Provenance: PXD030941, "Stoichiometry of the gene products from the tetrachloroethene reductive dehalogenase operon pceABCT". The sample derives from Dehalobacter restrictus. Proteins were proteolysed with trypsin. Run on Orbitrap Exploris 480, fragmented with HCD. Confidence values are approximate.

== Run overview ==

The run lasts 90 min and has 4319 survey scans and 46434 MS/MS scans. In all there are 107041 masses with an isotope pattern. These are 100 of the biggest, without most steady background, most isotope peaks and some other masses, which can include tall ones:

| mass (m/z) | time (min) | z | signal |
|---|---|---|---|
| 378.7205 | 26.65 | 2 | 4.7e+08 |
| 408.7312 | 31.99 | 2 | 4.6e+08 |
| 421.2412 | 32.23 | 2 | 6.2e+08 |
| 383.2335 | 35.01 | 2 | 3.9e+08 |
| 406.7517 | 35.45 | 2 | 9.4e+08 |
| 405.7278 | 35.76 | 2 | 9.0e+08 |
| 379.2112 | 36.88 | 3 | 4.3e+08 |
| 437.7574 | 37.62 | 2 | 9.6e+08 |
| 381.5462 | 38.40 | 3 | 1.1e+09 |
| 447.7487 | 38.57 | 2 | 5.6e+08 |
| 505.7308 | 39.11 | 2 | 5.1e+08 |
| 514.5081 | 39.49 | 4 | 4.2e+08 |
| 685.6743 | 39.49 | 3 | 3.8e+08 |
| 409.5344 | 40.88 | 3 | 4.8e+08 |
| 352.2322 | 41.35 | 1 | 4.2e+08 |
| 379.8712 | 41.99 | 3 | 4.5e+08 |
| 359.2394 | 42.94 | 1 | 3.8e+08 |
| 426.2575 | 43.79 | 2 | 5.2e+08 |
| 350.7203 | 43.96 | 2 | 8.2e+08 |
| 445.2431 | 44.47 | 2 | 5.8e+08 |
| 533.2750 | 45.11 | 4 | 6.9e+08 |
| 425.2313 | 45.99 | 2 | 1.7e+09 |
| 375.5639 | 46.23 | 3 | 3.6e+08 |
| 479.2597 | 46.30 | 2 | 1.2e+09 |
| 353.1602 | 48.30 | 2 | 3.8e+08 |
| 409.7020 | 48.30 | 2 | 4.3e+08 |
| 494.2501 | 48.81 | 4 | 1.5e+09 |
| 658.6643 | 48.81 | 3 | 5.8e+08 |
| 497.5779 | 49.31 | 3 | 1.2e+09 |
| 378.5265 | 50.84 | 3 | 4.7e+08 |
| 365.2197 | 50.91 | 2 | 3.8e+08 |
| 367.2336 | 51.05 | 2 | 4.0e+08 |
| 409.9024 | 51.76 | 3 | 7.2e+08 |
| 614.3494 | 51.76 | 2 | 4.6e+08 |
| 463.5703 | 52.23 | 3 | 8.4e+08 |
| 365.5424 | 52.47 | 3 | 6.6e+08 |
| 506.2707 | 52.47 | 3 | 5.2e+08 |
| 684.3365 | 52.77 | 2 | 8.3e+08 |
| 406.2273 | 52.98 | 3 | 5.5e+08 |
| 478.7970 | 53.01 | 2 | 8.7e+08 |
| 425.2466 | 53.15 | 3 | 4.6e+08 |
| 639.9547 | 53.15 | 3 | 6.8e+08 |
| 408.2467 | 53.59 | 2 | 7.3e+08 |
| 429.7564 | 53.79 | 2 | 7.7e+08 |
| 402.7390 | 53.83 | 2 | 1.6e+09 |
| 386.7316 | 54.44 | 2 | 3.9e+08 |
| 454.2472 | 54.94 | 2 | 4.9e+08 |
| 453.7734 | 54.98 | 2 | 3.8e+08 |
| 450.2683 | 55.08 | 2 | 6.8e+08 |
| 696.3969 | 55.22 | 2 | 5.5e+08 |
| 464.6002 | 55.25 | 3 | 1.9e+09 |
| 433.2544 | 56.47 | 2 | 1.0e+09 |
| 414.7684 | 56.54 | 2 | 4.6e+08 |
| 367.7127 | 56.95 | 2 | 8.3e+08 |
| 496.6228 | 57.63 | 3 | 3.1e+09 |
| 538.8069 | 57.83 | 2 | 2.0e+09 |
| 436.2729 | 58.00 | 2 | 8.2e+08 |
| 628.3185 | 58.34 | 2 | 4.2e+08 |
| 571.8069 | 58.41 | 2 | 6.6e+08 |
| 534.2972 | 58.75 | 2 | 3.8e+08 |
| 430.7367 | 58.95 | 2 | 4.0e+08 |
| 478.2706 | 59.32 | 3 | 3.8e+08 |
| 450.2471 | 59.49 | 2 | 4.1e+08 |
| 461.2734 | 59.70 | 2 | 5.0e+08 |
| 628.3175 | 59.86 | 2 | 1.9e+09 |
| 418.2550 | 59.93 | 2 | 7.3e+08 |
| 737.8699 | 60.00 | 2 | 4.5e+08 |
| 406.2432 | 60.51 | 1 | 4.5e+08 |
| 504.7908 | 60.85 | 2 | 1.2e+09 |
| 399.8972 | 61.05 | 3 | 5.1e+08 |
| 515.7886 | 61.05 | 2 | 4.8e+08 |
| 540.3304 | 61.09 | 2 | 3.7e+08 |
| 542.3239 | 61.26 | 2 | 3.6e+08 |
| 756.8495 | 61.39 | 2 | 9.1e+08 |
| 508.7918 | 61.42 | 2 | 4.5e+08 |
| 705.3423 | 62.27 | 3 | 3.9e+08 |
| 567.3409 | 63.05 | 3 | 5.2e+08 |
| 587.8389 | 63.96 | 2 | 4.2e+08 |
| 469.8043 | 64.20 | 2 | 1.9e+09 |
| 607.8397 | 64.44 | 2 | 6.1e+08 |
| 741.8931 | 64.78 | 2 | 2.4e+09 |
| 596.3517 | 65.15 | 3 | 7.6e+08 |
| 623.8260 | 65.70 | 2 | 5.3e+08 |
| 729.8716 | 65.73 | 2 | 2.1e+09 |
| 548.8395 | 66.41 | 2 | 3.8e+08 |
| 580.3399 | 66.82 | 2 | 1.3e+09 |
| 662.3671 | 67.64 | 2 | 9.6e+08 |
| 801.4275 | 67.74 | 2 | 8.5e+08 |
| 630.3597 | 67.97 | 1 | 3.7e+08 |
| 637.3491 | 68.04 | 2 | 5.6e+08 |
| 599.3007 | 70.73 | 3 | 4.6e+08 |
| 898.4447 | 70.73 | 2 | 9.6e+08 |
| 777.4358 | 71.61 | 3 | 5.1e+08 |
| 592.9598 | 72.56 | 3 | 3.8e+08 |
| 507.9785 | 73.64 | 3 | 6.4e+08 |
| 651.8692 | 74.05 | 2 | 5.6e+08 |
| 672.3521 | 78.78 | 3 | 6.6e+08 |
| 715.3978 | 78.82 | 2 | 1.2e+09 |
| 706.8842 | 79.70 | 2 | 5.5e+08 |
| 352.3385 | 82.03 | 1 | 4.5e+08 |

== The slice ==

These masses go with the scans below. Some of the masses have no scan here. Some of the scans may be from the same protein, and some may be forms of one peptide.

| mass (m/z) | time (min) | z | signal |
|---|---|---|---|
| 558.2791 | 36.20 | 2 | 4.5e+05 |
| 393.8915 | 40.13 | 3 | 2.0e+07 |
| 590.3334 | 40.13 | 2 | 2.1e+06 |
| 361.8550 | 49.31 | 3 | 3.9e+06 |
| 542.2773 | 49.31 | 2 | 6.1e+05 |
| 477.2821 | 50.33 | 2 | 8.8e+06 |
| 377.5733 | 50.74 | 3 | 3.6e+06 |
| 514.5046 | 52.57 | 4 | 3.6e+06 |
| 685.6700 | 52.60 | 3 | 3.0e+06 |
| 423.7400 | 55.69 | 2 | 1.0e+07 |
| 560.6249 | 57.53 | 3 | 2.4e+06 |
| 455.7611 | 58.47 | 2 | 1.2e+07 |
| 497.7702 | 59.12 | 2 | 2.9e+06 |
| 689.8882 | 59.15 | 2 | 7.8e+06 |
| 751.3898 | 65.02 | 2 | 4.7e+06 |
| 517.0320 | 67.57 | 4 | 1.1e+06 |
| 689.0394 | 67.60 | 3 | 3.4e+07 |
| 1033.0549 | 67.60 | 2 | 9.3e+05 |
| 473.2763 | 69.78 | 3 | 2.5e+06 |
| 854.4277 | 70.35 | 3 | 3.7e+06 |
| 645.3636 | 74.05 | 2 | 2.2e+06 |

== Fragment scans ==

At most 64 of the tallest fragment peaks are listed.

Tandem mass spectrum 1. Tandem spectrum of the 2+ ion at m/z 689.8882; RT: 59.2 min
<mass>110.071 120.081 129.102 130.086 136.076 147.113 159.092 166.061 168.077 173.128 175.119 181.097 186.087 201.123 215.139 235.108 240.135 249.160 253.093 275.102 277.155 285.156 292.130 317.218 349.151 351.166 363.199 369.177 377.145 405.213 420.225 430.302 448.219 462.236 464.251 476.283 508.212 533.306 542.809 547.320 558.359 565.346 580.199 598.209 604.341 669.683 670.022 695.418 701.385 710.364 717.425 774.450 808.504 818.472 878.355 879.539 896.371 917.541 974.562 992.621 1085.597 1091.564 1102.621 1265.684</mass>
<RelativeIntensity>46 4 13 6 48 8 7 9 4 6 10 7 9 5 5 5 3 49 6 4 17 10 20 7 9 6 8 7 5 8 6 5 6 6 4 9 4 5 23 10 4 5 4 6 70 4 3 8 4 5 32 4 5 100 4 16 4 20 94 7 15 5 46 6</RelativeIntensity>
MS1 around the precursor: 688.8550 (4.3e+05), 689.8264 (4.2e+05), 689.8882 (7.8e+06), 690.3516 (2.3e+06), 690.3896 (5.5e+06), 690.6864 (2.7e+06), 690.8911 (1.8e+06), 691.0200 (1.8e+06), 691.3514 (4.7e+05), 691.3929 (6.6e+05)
Interpretation: IYQGVTLGALSTR
Reliability: secure, 98%
Source protein: Serine acetyltransferase (GQ588_12585, A0A857DLW5)
Annotated peaks: imm(Y) 136.076; int. VT-CO 173.128; y1 175.119; int. QG 186.087; int. VT 201.123; int. TL 215.139; a2 249.160; b2 277.155; int. QGV 285.156; int. YQ 292.130; int. YQG 349.151; y3 363.199; b3 405.213; int. YQGV 448.219; b4 462.236; y4 476.283; y11-H2O++ 542.809; y5 547.320; y6 604.341; y7 717.425; y8 818.472; y9 917.541; y10 974.562; b11-H2O 1085.597; y11 1102.621; y12 1265.684

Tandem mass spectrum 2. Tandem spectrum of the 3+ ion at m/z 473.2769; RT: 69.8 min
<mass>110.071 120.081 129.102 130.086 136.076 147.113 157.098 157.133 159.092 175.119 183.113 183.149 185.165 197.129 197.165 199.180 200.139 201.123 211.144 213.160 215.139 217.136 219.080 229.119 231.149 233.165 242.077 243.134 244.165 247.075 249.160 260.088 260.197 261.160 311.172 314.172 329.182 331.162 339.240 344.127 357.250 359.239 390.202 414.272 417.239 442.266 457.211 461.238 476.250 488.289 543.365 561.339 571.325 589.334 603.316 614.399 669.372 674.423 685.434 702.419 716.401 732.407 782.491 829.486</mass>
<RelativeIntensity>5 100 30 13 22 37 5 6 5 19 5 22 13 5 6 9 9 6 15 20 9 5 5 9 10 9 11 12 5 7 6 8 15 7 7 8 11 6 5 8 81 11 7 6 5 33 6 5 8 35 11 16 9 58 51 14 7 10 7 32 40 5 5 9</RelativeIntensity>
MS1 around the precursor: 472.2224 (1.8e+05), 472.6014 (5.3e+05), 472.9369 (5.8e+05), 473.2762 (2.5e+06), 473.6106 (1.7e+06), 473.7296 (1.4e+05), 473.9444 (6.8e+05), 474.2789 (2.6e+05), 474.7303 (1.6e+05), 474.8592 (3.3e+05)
Interpretation: KAELFLLDMPLK
Reliability: secure, 99%
Source protein: o-succinylbenzoate synthase (menC, A0A857DIW9)
Annotated peaks: imm(F) 120.081; y1-H2O 129.102; y1-NH3 130.086; y1 147.113; b2-NH3 183.113; int. PL-CO 183.149; b2 200.139; int. LD-CO 201.123; int. PL 211.144; int. DM-CO 219.080; int. LD 229.119; int. LF-CO 233.165; int. DM 247.075; y2 260.197; int. LF 261.160; b3-H2O 311.172; int. AEL 314.172; b3 329.182; y3-H2O 339.240; int. DMP 344.127; y3 357.250; int. ELF 390.202; a4 414.272; b4 442.266; int. LDMP 457.211; int. AELF 461.238; y4 488.289; a5 561.339; b5-H2O 571.325; b5 589.334; y5 603.316; a6 674.423; b6 702.419; y6 716.401; y7 829.486
Likely interfering peptide: LEIDYPAAAILAR [z=3] - y1 175.119; b2 243.134; y3 359.239; y5 543.365; y6 614.399; y7 685.434; y8 782.491

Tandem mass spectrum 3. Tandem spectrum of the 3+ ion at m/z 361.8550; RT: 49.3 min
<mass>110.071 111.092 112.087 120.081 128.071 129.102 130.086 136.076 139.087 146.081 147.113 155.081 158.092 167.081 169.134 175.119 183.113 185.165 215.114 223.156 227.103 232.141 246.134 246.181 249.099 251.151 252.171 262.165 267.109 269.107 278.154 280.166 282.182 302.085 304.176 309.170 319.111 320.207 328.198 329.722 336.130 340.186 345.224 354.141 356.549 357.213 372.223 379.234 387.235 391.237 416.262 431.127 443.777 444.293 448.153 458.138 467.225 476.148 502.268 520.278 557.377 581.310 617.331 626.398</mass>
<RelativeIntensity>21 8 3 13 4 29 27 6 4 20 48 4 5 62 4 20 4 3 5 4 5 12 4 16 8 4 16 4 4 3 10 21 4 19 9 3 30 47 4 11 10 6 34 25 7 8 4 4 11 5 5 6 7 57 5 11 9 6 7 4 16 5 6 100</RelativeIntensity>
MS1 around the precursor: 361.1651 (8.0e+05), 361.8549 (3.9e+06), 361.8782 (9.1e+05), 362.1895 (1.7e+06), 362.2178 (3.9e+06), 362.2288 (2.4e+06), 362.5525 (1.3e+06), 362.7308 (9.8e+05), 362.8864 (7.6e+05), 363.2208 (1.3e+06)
Interpretation: SEHIPELMK
Reliability: secure, 99%
Source protein: o-succinylbenzoate synthase (menC, A0A857DIW9)
Annotated peaks: imm(H) 110.071; y1-H2O 129.102; y1-NH3 130.086; y1 147.113; y2 278.154; y5++ 309.170; b3-H2O 336.130; b3 354.141; y3 391.237; b4 467.225; y4-H2O 502.268; y4 520.278; y5 617.331

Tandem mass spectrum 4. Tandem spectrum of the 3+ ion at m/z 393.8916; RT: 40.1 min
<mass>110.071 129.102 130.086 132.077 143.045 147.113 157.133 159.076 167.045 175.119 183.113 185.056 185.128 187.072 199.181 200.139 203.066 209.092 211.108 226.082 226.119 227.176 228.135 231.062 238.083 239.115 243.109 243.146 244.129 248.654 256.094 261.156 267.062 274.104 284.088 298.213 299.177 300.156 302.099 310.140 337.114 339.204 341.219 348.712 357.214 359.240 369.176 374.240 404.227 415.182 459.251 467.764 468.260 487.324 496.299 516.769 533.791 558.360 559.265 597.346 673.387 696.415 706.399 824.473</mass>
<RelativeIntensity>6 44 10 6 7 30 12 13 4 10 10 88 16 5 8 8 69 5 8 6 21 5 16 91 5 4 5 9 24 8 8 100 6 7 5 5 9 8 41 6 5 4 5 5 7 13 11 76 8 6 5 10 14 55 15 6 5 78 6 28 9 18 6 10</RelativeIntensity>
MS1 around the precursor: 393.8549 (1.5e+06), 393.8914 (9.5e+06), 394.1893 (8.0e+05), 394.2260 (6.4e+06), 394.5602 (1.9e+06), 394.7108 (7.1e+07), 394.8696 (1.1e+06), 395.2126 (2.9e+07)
Interpretation: LNQQVTHALR
Reliability: secure, 99%
Source protein: Serine acetyltransferase (GQ588_12585, A0A857DLW5)
Annotated peaks: imm(H) 110.071; y1 175.119; a2 200.139; b2-NH3 211.108; b2 228.135; y4++ 248.654; y5++ 299.177; y6++ 348.712; y3 359.240; y7-NH3++ 404.227; y8-H2O++ 467.764; y8-NH3++ 468.260; y4 496.299; y9++ 533.791; y5 597.346; y6 696.415; y7 824.473
Likely interfering peptide: DDALINK [z=2] - y1 147.113; b2 231.062; y2 261.156; b3 302.099; y3 374.240; b4 415.182; y4 487.324; y5 558.360; y6 673.387

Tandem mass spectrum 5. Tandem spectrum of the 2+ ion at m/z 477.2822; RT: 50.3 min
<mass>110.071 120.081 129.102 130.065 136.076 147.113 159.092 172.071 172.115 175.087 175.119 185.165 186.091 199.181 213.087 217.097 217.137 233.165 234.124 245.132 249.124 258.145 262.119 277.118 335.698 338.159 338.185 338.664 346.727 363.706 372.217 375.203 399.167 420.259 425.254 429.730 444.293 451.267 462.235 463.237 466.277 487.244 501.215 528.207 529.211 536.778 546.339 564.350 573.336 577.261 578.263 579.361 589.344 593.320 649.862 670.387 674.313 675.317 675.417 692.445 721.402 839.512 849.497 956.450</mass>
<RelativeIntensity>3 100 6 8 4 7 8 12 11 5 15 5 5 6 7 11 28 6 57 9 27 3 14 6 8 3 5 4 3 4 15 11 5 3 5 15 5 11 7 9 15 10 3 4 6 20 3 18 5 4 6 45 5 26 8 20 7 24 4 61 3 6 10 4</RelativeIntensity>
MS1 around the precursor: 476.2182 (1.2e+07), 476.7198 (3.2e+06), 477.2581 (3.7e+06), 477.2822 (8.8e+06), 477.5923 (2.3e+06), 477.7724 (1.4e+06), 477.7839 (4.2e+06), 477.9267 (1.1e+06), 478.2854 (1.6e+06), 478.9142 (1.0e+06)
Interpretation: NFLLYRK
Reliability: secure, 98%
Source protein: Ribosome assembly RNA-binding protein YhbY (yhbY, A0A857DG69)
Annotated peaks: imm(F) 120.081; y1-H2O 129.102; imm(Y) 136.076; y1 147.113; a2 234.124; b2 262.119; y5++ 346.727; b3 375.203; y6++ 420.259; y3 466.277; int. LLYR 546.339; y4 579.361; y5-NH3 675.417; y5 692.445; y6 839.512

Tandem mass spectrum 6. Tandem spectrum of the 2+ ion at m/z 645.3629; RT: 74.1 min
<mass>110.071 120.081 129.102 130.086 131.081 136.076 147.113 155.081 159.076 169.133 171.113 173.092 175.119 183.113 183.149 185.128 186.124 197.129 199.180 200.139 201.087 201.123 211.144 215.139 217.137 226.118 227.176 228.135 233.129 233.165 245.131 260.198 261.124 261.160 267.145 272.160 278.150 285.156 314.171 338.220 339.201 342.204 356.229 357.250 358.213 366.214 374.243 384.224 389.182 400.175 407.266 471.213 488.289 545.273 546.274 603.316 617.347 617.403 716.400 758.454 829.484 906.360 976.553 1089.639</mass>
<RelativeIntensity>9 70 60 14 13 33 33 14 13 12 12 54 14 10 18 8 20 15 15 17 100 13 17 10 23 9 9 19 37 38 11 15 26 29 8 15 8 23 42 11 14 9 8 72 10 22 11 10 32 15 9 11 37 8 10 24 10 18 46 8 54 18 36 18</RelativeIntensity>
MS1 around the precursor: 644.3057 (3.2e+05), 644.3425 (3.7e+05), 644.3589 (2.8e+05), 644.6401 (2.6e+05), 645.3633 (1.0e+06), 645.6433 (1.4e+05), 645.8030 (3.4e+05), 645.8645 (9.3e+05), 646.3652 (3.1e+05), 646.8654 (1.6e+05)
Relative to scan 2, the neutral mass is about 128.10 Da lighter. Shared peaks include that scan's y1, y2, y3, y4, y5, y6 and y7. Shifted by that mass: scan 2's b3 to 201.087 (b2 here), b4 to 314.171 (b3 here).
Interpretation: AELFLLDMPLK
Reliability: secure, 99%
Source protein: o-succinylbenzoate synthase (menC, A0A857DIW9)
Annotated peaks: imm(F) 120.081; y1-H2O 129.102; y1-NH3 130.086; y1 147.113; a2 173.092; int. PL-CO 183.149; int. LL-CO 199.180; b2 201.087; int. PL 211.144; int. LL 227.176; int. LF-CO 233.165; y2 260.198; int. LF 261.160; b3 314.171; int. LLD 342.204; y3 357.250; int. LFL 374.243; y4 488.289; y5 603.316; y6 716.400; y7 829.484; y8 976.553; y9 1089.639

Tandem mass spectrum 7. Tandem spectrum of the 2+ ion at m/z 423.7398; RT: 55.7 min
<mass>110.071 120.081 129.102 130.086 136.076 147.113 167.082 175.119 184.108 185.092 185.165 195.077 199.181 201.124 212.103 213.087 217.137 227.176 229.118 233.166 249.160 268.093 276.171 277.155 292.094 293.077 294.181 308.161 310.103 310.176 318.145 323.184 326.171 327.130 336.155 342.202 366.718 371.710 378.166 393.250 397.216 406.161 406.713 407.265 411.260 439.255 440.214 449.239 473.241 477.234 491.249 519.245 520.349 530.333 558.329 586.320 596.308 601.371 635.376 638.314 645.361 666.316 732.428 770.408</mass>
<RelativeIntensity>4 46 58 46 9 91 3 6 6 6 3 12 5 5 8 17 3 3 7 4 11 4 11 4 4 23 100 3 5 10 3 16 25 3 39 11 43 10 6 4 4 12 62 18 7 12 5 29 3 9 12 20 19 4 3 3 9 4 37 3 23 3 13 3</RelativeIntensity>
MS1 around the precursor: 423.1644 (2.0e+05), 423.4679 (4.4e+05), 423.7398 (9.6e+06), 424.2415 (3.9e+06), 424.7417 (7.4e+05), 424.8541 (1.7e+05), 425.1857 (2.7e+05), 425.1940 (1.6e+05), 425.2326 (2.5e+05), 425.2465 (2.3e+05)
Interpretation: NPDLIFK
Reliability: secure, 99%
Source protein: Serine acetyltransferase (GQ588_12585, A0A857DLW5)
Annotated peaks: imm(F) 120.081; y1-H2O 129.102; y1-NH3 130.086; y1 147.113; a2 184.108; int. PD-CO 185.092; b2-NH3 195.077; int. LI-CO 199.181; int. DL-CO 201.124; b2 212.103; int. PD 213.087; int. LI 227.176; int. DL 229.118; y2-H2O 276.171; y2-NH3 277.155; y2 294.181; b3-NH3 310.103; int. PDL 326.171; b3 327.130; int. DLI 342.202; y6++ 366.718; y3 407.265; int. PDLI 439.255; b4 440.214; y4 520.349; int. PDLIF 586.320; y5 635.376; y6 732.428

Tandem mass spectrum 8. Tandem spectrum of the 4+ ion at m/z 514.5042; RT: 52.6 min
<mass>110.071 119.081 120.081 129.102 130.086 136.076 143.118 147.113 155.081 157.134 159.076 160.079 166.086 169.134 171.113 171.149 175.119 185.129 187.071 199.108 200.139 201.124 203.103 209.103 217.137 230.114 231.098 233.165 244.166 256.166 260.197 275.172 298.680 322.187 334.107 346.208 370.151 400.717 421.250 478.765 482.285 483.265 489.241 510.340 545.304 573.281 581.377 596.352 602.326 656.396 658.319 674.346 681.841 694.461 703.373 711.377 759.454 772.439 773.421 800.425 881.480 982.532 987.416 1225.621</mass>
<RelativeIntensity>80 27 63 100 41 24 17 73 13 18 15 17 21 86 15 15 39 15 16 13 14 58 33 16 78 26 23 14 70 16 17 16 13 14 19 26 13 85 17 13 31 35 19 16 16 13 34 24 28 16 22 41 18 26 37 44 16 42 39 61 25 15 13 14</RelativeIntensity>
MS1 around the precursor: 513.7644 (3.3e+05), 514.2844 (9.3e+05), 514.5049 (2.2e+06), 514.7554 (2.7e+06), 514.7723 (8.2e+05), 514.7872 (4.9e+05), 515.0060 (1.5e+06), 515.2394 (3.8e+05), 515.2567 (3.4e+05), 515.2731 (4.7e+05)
Interpretation: IMTEFAHNETGIDIHAGAK
Reliability: secure, 99%
Source protein: Serine acetyltransferase (GQ588_12585, A0A857DLW5)
Annotated peaks: imm(H) 110.071; imm(F) 120.081; y1-H2O 129.102; y1-NH3 130.086; y1 147.113; y2-H2O 200.139; y2-NH3 201.124; a2 217.137; y3 275.172; y6++ 298.680; int. IHA 322.187; y4 346.208; y5 483.265; y6 596.352; y13++ 681.841; y7 711.377; y9 881.480; y10 982.532; y12 1225.621
Likely interfering peptide: DLPTLNAER [z=2] - y1 175.119; y4 489.241; y5 602.326; y6 703.373; y7 800.425

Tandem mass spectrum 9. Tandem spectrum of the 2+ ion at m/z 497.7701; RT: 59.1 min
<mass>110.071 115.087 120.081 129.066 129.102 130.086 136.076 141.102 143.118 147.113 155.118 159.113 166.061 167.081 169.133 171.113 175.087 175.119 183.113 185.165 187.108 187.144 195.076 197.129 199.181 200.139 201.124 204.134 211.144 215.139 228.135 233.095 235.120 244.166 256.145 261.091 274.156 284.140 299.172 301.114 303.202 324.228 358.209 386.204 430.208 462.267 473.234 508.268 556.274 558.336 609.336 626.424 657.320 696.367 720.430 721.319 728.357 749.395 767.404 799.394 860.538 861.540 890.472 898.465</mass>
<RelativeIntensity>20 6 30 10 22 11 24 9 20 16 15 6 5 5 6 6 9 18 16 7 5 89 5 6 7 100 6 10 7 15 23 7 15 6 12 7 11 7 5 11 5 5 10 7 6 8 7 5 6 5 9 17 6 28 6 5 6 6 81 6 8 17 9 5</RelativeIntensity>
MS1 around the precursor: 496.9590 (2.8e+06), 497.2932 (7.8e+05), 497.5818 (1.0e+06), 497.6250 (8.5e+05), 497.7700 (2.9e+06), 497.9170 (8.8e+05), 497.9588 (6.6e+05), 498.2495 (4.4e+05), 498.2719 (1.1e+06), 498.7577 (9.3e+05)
Interpretation: NIASFLSSR
Reliability: secure, 99%
Source protein: Segregation and condensation protein A (scpA, A0A857DII5)
Annotated peaks: imm(F) 120.081; y1 175.119; a2 200.139; b2 228.135; b3 299.172; a4 358.209; b4 386.204; y4 462.267; y5 609.336; y6 696.367; y7-H2O 749.395; y7 767.404

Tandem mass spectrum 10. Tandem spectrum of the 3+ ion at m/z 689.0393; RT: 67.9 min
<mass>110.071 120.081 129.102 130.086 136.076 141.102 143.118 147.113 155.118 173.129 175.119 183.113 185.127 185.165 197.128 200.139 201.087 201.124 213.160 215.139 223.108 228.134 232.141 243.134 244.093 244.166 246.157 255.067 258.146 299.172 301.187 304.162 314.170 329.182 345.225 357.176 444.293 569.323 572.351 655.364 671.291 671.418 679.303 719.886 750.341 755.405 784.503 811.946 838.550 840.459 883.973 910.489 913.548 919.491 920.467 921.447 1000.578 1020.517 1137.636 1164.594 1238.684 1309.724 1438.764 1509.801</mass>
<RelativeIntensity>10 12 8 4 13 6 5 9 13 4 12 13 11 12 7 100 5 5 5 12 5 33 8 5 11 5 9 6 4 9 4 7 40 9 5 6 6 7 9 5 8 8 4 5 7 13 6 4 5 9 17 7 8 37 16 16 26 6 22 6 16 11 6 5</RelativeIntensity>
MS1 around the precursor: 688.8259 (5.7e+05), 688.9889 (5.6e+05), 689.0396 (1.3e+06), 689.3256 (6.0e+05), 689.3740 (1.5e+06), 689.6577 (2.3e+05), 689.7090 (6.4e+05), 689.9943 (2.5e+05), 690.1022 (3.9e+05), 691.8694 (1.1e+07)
Interpretation: NIASGLAEATHSELVQVIGR
Reliability: secure, 99%
Source protein: Ribosome assembly RNA-binding protein YhbY (yhbY, A0A857DG69)
Annotated peaks: imm(H) 110.071; y1 175.119; int. IA 185.127; int. LV-CO 185.165; a2 200.139; int. AE 201.087; int. LV 213.160; int. EL-CO 215.139; b2 228.134; y2 232.141; int. EL 243.134; int. SGL 258.146; b3 299.172; int. LAE 314.170; int. IASG 329.182; y3 345.225; y4 444.293; y10++ 569.323; y5 572.351; y12++ 655.364; y6 671.418; y13++ 719.886; y14++ 755.405; y7 784.503; y15++ 811.946; y16++ 840.459; y17++ 883.973; y18-H2O++ 910.489; y8 913.548; y18++ 919.491; y9 1000.578; y10 1137.636; y11 1238.684; y12 1309.724; y13 1438.764; y14 1509.801

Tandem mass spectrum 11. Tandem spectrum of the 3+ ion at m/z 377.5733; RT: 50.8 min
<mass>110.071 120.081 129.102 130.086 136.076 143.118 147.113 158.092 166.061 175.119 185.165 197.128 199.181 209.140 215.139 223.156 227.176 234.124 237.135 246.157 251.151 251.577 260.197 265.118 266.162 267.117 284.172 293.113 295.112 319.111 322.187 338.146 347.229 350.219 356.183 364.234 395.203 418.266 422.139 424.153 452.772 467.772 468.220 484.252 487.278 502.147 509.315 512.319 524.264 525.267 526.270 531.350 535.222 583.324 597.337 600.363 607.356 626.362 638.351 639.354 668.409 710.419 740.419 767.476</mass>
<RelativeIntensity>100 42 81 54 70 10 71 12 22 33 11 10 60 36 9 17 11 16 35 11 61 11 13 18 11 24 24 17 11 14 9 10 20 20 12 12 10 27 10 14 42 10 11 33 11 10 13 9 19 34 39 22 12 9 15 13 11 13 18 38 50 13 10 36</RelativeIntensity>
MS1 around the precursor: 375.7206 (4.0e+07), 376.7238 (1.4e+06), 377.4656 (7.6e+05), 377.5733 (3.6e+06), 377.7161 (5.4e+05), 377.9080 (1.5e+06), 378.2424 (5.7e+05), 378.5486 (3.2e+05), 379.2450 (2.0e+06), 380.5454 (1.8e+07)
Interpretation: ILHVHLASLK
Reliability: secure, 99%
Source protein: o-succinylbenzoate synthase (menC, A0A857DIW9)
Annotated peaks: imm(H) 110.071; y1-H2O 129.102; y1-NH3 130.086; y1 147.113; a2 199.181; b2 227.176; y2 260.197; int. HLA 322.187; y3 347.229; int. LHV 350.219; b3 364.234; y4 418.266; y8++ 452.772; int. LHVH 487.278; y9++ 509.315; y5 531.350; b5 600.363; y6 668.409; y7 767.476

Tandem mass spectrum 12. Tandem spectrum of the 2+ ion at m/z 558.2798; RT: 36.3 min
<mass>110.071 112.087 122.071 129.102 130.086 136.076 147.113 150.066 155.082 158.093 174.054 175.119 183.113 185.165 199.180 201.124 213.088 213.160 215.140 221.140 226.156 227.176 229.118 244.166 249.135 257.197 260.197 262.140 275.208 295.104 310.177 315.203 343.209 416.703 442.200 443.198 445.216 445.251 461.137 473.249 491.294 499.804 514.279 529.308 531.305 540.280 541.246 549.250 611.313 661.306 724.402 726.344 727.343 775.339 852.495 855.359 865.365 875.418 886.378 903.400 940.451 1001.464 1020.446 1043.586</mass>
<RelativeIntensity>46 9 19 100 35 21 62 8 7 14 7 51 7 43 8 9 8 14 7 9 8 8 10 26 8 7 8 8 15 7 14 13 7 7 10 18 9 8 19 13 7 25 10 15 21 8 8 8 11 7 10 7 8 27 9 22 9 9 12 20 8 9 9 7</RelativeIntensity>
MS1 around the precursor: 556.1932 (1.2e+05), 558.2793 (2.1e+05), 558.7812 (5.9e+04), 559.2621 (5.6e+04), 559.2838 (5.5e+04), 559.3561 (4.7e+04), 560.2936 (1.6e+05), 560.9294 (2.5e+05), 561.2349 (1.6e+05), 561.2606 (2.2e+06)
Interpretation: VLQNC[Carbamidomethyl]ADAPK
Reliability: probable, 95%
Source protein: Ribosome assembly RNA-binding protein YhbY (yhbY, A0A857DG69)
Annotated peaks: y1-H2O 129.102; y1-NH3 130.086; y1 147.113; a2 185.165; b2 213.160; y2-H2O 226.156; y2 244.166; y3 315.203; y8-H2O++ 443.198; y6 661.306; y7 775.339; b8-NH3 855.359; y8-NH3 886.378; y8 903.400

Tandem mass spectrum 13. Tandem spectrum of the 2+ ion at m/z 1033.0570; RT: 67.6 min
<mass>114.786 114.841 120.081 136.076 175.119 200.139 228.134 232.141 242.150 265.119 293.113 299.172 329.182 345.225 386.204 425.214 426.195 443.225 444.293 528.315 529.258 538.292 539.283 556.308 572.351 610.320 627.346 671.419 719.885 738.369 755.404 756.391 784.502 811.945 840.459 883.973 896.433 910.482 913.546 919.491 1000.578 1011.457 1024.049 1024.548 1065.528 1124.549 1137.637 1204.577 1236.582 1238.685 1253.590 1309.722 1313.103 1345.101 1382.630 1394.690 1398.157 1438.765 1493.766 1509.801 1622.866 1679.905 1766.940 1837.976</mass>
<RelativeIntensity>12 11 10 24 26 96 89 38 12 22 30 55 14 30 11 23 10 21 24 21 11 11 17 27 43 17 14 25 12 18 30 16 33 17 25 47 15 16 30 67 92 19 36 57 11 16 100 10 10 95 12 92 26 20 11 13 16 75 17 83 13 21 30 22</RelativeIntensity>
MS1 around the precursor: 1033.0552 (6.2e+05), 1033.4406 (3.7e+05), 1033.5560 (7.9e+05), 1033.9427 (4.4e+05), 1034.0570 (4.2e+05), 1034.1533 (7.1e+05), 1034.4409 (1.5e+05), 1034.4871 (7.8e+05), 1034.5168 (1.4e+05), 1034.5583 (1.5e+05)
The same neutral mass as scan 10, in a different charge state and at about the same time. Shared peaks include that scan's y13, y13++, y14, y14++, y15++, y16++, y17++ and y18++.
Interpretation: NIASGLAEATHSELVQVIGR
Reliability: secure, 99%
Source protein: Ribosome assembly RNA-binding protein YhbY (yhbY, A0A857DG69)
Annotated peaks: y1 175.119; a2 200.139; b2 228.134; y2 232.141; int. GLA 242.150; b3 299.172; int. IASG 329.182; y3 345.225; b4 386.204; b5-H2O 425.214; b5-NH3 426.195; b5 443.225; y4 444.293; a6 528.315; b6-H2O 538.292; b6-NH3 539.283; b6 556.308; y5 572.351; b7-NH3 610.320; b7 627.346; y6 671.419; y13++ 719.885; y14++ 755.404; b8 756.391; y7 784.502; y15++ 811.945; y16++ 840.459; y17++ 883.973; y18-H2O++ 910.482; y8 913.546; y18++ 919.491; y9 1000.578; precursor-H2O++ 1024.049; precursor-NH3++ 1024.548; b11 1065.528; y10 1137.637; y11 1238.685; y12 1309.722; b14 1394.690; y13 1438.765; b15 1493.766; y14 1509.801; y16 1679.905; y17 1766.940; y18 1837.976
Likely interfering peptide: YEFDEEELDSAAEDLYK [z=2] - b2 293.113; y6 738.369; y8 896.433; y9 1011.457; y10 1124.549; y11 1253.590; y12 1382.630

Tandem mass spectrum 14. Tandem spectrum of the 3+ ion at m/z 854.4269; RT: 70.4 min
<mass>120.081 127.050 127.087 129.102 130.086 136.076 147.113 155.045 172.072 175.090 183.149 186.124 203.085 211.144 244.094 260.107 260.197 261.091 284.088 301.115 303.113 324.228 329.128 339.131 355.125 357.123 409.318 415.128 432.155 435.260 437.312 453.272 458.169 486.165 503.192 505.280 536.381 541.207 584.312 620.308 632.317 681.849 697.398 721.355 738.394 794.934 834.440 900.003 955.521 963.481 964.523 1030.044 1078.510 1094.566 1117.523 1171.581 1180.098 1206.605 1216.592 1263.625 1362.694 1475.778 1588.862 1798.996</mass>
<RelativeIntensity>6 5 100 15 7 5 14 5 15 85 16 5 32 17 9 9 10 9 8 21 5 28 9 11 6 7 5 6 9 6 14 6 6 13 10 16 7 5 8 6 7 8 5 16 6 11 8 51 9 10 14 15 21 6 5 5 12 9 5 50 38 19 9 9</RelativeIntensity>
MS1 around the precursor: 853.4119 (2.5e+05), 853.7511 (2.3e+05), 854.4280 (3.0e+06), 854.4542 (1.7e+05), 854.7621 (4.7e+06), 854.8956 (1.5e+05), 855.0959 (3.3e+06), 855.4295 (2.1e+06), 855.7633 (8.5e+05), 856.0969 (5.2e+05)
Interpretation: AMGNEMEPILIVGKDEITDNMIK
Reliability: secure, 99%
Source protein: Ribosome assembly RNA-binding protein YhbY (yhbY, A0A857DG69)
Annotated peaks: y1-H2O 129.102; y1-NH3 130.086; y1 147.113; int. GN 172.072; a2 175.090; int. PI-CO 183.149; int. GK 186.124; b2 203.085; int. PI 211.144; int. NE 244.094; b3 260.107; y2 260.197; int. EM 261.091; int. GNE 301.115; int. MGN 303.113; int. PIL 324.228; b4-NH3 357.123; int. MGNE 432.155; int. PILI 437.312; int. EPIL 453.272; b5-NH3 486.165; b5 503.192; y4 505.280; int. PILIV 536.381; y5 620.308; y11++ 632.317; y12++ 681.849; y6 721.355; y13++ 738.394; y14++ 794.934; y7 834.440; y16++ 900.003; y17-H2O++ 955.521; y8 963.481; y17++ 964.523; y18++ 1030.044; y9 1078.510; y19++ 1094.566; y21-NH3++ 1171.581; y21++ 1180.098; y10 1206.605; y11 1263.625; y12 1362.694; y13 1475.778; y14 1588.862; y16 1798.996

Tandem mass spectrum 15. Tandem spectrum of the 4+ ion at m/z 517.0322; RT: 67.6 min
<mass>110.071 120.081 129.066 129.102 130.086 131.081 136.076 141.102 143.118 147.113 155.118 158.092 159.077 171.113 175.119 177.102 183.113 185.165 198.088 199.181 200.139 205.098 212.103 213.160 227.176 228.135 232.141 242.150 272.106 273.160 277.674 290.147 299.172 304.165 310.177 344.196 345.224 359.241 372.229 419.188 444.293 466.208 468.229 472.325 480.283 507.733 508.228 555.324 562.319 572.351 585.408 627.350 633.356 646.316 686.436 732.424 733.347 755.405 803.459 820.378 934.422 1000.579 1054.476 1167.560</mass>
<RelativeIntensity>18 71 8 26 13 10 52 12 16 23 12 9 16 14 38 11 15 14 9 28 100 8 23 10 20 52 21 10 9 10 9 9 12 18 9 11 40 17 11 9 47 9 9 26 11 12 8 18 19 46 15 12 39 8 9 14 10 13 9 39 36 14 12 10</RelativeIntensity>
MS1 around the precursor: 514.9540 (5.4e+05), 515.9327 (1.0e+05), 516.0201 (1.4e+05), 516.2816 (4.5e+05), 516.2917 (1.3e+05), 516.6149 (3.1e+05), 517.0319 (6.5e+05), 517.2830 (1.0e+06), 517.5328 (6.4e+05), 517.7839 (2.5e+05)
The same neutral mass as scan 13, at another charge and at about the same time. The peaks in common include that scan's b7, y1, y2, y3, y4, y5, y9 and y14++.
Interpretation: NIASGLAEATHSELVQVIGR
Reliability: secure, 99%
Source protein: Ribosome assembly RNA-binding protein YhbY (yhbY, A0A857DG69)
Annotated peaks: imm(H) 110.071; y1-NH3 158.092; y1 175.119; a2 200.139; b2 228.135; y2 232.141; int. GLA 242.150; b3 299.172; y3 345.224; y4 444.293; y5-NH3 555.324; y5 572.351; b7 627.350; y14++ 755.405; y9 1000.579
Likely interfering peptide: ASMLGAAAAAVASASAVK [z=3] - y1 147.113; b2 159.077; y6 562.319; y7 633.356; y8 732.424; y9 803.459

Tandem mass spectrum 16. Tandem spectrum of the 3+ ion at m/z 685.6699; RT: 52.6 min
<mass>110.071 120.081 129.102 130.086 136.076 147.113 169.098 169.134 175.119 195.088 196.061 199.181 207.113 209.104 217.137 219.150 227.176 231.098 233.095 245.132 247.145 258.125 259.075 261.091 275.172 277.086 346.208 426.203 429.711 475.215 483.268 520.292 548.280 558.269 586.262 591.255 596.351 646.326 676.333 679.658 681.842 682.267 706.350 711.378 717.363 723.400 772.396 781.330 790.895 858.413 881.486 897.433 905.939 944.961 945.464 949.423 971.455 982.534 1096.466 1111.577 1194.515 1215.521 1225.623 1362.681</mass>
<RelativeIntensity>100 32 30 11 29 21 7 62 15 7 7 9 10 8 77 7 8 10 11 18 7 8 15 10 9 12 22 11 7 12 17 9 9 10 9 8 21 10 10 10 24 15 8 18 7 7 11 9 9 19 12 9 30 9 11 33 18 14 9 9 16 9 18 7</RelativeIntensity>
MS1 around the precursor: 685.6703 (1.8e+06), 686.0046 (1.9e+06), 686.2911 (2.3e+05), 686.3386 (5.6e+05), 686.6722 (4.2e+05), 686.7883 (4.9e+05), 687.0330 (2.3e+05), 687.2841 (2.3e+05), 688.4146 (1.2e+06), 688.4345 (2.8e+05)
Same neutral mass as scan 8, at another charge and at about the same time. Recurring here: scan 8's y4, y5, y6, y7, y9, y10, y12 and y13++.
Interpretation: IMTEFAHNETGIDIHAGAK
Reliability: secure, 99%
Source protein: Serine acetyltransferase (GQ588_12585, A0A857DLW5)
Annotated peaks: imm(H) 110.071; imm(F) 120.081; y1-H2O 129.102; y1-NH3 130.086; y1 147.113; int. AH 209.104; a2 217.137; int. TE 231.098; int. MT 233.095; b2 245.132; y3 275.172; y4 346.208; y5 483.268; y6 596.351; y13++ 681.842; y7 711.378; y14++ 717.363; y15++ 790.895; y9 881.486; y17-NH3++ 897.433; y17++ 905.939; y18++ 971.455; y10 982.534; y11 1111.577; y12 1225.623; y13 1362.681

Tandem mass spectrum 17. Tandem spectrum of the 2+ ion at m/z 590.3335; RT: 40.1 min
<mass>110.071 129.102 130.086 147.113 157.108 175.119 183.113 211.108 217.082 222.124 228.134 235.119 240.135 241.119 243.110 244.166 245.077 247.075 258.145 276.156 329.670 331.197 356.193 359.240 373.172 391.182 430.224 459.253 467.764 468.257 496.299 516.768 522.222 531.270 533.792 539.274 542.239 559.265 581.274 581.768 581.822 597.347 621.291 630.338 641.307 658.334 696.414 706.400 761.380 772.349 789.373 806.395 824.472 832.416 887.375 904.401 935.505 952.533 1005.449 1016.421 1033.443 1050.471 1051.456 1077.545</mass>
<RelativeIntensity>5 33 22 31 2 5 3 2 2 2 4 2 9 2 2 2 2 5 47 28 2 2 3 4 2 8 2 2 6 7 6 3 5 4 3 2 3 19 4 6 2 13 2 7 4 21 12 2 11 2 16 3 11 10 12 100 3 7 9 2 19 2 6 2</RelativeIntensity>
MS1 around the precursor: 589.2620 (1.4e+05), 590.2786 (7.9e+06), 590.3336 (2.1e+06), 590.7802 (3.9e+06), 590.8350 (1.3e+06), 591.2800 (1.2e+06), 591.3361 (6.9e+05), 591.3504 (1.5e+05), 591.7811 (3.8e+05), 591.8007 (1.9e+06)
The same neutral mass as scan 4, in a different charge state and at about the same time. Shared peaks include that scan's b2, y1, y3, y4, y5, y6, y7 and y9++.
Interpretation: LNQQVTHALR
Reliability: secure, 99%
Source protein: Serine acetyltransferase (GQ588_12585, A0A857DLW5)
Annotated peaks: imm(H) 110.071; y1-H2O 157.108; y1 175.119; b2-NH3 211.108; b2 228.134; b3 356.193; y3 359.240; y8-H2O++ 467.764; y8-NH3++ 468.257; y4 496.299; y9++ 533.792; precursor-NH3++ 581.822; y5 597.347; y6 696.414; y7 824.472; y8-NH3 935.505; y8 952.533
Likely interfering peptide: RLC[Carbamidomethyl]EVMDEK [z=2] - y1 147.113; y2 276.156; y3 391.182; b3 430.224; y4 522.222; b4 559.265; y5 621.291; b5 658.334; b6 789.373; b7 904.401; b8 1033.443

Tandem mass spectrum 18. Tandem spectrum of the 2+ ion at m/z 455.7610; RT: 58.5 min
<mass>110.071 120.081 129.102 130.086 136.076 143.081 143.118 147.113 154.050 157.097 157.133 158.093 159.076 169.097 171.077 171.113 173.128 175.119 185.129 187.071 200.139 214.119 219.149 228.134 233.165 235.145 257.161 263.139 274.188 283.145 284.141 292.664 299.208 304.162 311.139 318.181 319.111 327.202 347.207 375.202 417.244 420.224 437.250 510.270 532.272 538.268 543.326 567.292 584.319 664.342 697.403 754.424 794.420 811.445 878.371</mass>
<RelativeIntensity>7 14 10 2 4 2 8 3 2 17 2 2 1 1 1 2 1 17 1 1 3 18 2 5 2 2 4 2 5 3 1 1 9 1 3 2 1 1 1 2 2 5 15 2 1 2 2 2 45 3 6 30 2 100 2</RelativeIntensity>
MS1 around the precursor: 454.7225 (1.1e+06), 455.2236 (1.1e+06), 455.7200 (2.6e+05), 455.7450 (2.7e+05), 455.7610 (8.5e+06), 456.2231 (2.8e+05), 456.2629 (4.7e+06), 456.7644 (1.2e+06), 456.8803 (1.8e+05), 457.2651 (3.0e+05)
Interpretation: VGGLFYVR
Reliability: secure, 99%
Source protein: o-succinylbenzoate synthase (menC, A0A857DIW9)
Annotated peaks: imm(F) 120.081; a2 129.102; imm(Y) 136.076; int. GL-CO 143.118; b2 157.097; y1-NH3 158.093; int. GL 171.113; y1 175.119; b3 214.119; int. GGL 228.134; int. YV-CO 235.145; y2-NH3 257.161; int. YV 263.139; y2 274.188; int. FY-CO 283.145; y4++ 292.664; a4 299.208; int. FY 311.139; int. GLF 318.181; b4 327.202; int. GGLF 375.202; y3-NH3 420.224; y3 437.250; y4-NH3 567.292; y4 584.319; y5 697.403; y6 754.424; y7-NH3 794.420; y7 811.445

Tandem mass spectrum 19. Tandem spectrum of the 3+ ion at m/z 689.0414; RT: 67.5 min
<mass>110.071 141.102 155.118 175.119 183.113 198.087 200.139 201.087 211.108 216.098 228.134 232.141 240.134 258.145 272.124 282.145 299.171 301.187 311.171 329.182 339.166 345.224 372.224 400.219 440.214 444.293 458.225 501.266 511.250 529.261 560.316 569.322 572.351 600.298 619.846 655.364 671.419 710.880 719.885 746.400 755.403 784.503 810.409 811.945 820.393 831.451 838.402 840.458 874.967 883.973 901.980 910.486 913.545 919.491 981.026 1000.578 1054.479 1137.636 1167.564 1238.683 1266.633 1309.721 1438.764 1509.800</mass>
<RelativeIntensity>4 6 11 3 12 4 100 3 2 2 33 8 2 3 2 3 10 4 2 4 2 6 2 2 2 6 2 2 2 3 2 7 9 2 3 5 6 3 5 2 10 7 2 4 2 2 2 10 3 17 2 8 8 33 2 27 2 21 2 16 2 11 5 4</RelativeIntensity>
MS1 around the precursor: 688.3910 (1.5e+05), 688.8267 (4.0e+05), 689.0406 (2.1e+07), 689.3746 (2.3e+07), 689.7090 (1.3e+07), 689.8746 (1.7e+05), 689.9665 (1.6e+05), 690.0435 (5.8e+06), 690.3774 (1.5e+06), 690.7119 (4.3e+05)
Same neutral mass as scan 15, in a different charge state and at about the same time. Shared peaks include that scan's b3, y1, y2, y3, y4, y5, y9 and y14++.
Interpretation: NIASGLAEATHSELVQVIGR
Reliability: secure, 99%
Source protein: Ribosome assembly RNA-binding protein YhbY (yhbY, A0A857DG69)
Annotated peaks: imm(H) 110.071; y1 175.119; int. ASG-H2O 198.087; a2 200.139; int. AE 201.087; b2-NH3 211.108; int. ASG 216.098; b2 228.134; y2 232.141; int. SGL-H2O 240.134; int. SGL 258.145; int. AEA 272.124; b3-NH3 282.145; b3 299.171; int. IASG 329.182; y3 345.224; y4 444.293; y10-H2O++ 560.316; y10++ 569.322; y5 572.351; y11++ 619.846; y12++ 655.364; y6 671.419; y13-H2O++ 710.880; y13++ 719.885; y14-H2O++ 746.400; y14++ 755.403; y7 784.503; y15++ 811.945; y16-H2O++ 831.451; y16++ 840.458; y17-H2O++ 874.967; y17++ 883.973; y18-H2O++ 910.486; y8 913.545; y18++ 919.491; y9 1000.578; y10 1137.636; y11 1238.683; y12 1309.721; y13 1438.764; y14 1509.800

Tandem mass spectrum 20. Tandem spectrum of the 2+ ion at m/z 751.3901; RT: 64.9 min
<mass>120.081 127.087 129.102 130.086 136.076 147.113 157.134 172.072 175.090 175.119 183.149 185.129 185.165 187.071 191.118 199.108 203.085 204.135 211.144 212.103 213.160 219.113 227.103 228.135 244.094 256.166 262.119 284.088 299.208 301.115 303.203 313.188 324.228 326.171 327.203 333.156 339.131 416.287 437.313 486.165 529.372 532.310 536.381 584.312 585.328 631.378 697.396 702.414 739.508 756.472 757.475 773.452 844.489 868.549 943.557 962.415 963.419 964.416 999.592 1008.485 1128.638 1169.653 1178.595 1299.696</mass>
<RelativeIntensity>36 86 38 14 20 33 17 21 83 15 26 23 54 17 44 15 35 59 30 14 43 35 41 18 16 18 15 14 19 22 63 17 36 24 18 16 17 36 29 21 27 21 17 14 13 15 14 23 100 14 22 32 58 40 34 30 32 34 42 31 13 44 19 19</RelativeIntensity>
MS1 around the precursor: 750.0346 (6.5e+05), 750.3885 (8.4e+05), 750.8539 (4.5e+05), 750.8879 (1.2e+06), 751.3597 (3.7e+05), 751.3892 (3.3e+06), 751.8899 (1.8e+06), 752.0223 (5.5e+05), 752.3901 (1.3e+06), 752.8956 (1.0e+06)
Against scan 14, the neutral mass is about 1059.49 Da lighter. The peaks in common include that scan's b2 and y1. Moved by the same mass: that scan's y11 to 204.135 (y2 here), y12 to 303.203 (y3 here), y13 to 416.287 (y4 here), y14 to 529.372 (y5 here), y16 to 739.508 (y7 here).
Interpretation: AMGNEMEPILIVGK
Reliability: secure, 99%
Source protein: Ribosome assembly RNA-binding protein YhbY (yhbY, A0A857DG69)
Annotated peaks: y1-H2O 129.102; y1-NH3 130.086; y1 147.113; a2 175.090; b2 203.085; y2 204.135; int. GNE 301.115; y3 303.203; int. PIL 324.228; y4 416.287; int. PILI 437.313; b5-NH3 486.165; y5 529.372; int. PILIV 536.381; y7 739.508; y8 868.549; y9 999.592; y10 1128.638; y12 1299.696

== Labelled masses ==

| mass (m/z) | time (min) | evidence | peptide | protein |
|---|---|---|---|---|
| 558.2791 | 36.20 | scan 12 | VLQNC[Carbamidomethyl]ADAPK | yhbY |
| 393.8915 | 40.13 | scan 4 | LNQQVTHALR | Serine acetyltransferase (A0A857DLW5) |
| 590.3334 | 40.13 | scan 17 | LNQQVTHALR | Serine acetyltransferase (A0A857DLW5) |
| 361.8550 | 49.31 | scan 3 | SEHIPELMK | menC |
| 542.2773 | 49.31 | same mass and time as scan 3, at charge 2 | SEHIPELMK | menC |
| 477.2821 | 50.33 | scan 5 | NFLLYRK | yhbY |
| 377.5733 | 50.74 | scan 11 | ILHVHLASLK | menC |
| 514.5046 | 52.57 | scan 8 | IMTEFAHNETGIDIHAGAK | Serine acetyltransferase (A0A857DLW5) |
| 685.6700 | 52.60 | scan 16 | IMTEFAHNETGIDIHAGAK | Serine acetyltransferase (A0A857DLW5) |
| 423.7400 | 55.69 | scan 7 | NPDLIFK | Serine acetyltransferase (A0A857DLW5) |
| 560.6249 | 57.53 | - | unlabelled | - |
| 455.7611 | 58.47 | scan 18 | VGGLFYVR | menC |
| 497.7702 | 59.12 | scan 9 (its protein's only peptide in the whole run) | NIASFLSSR | scpA (rests on one peptide) |
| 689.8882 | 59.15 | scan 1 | IYQGVTLGALSTR | Serine acetyltransferase (A0A857DLW5) |
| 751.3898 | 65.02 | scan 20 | AMGNEMEPILIVGK | yhbY |
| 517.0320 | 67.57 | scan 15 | NIASGLAEATHSELVQVIGR | yhbY |
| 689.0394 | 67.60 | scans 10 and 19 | NIASGLAEATHSELVQVIGR | yhbY |
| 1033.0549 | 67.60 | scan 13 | NIASGLAEATHSELVQVIGR | yhbY |
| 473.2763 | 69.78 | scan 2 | KAELFLLDMPLK | menC |
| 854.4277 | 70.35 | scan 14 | AMGNEMEPILIVGKDEITDNMIK | yhbY |
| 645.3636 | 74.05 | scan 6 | AELFLLDMPLK | menC |

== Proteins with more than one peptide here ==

- Scans 1, 4, 7, 8, 16 and 17: 4 peptides of Serine acetyltransferase (GQ588_12585, A0A857DLW5). These scans cover residues 73-82, 168-186, 213-225 and 284-290 of its 309 residues.
- Scans 2, 3, 6, 11 and 18: 5 peptides of o-succinylbenzoate synthase (menC, A0A857DIW9). These scans cover residues 5-16, 195-203, 266-273 and 299-308 of its 367 residues.
- Scans 5, 10, 12, 13, 14, 15, 19 and 20: 5 peptides of Ribosome assembly RNA-binding protein YhbY (yhbY, A0A857DG69). These scans cover residues 12-34 and 50-86 of its 96 residues.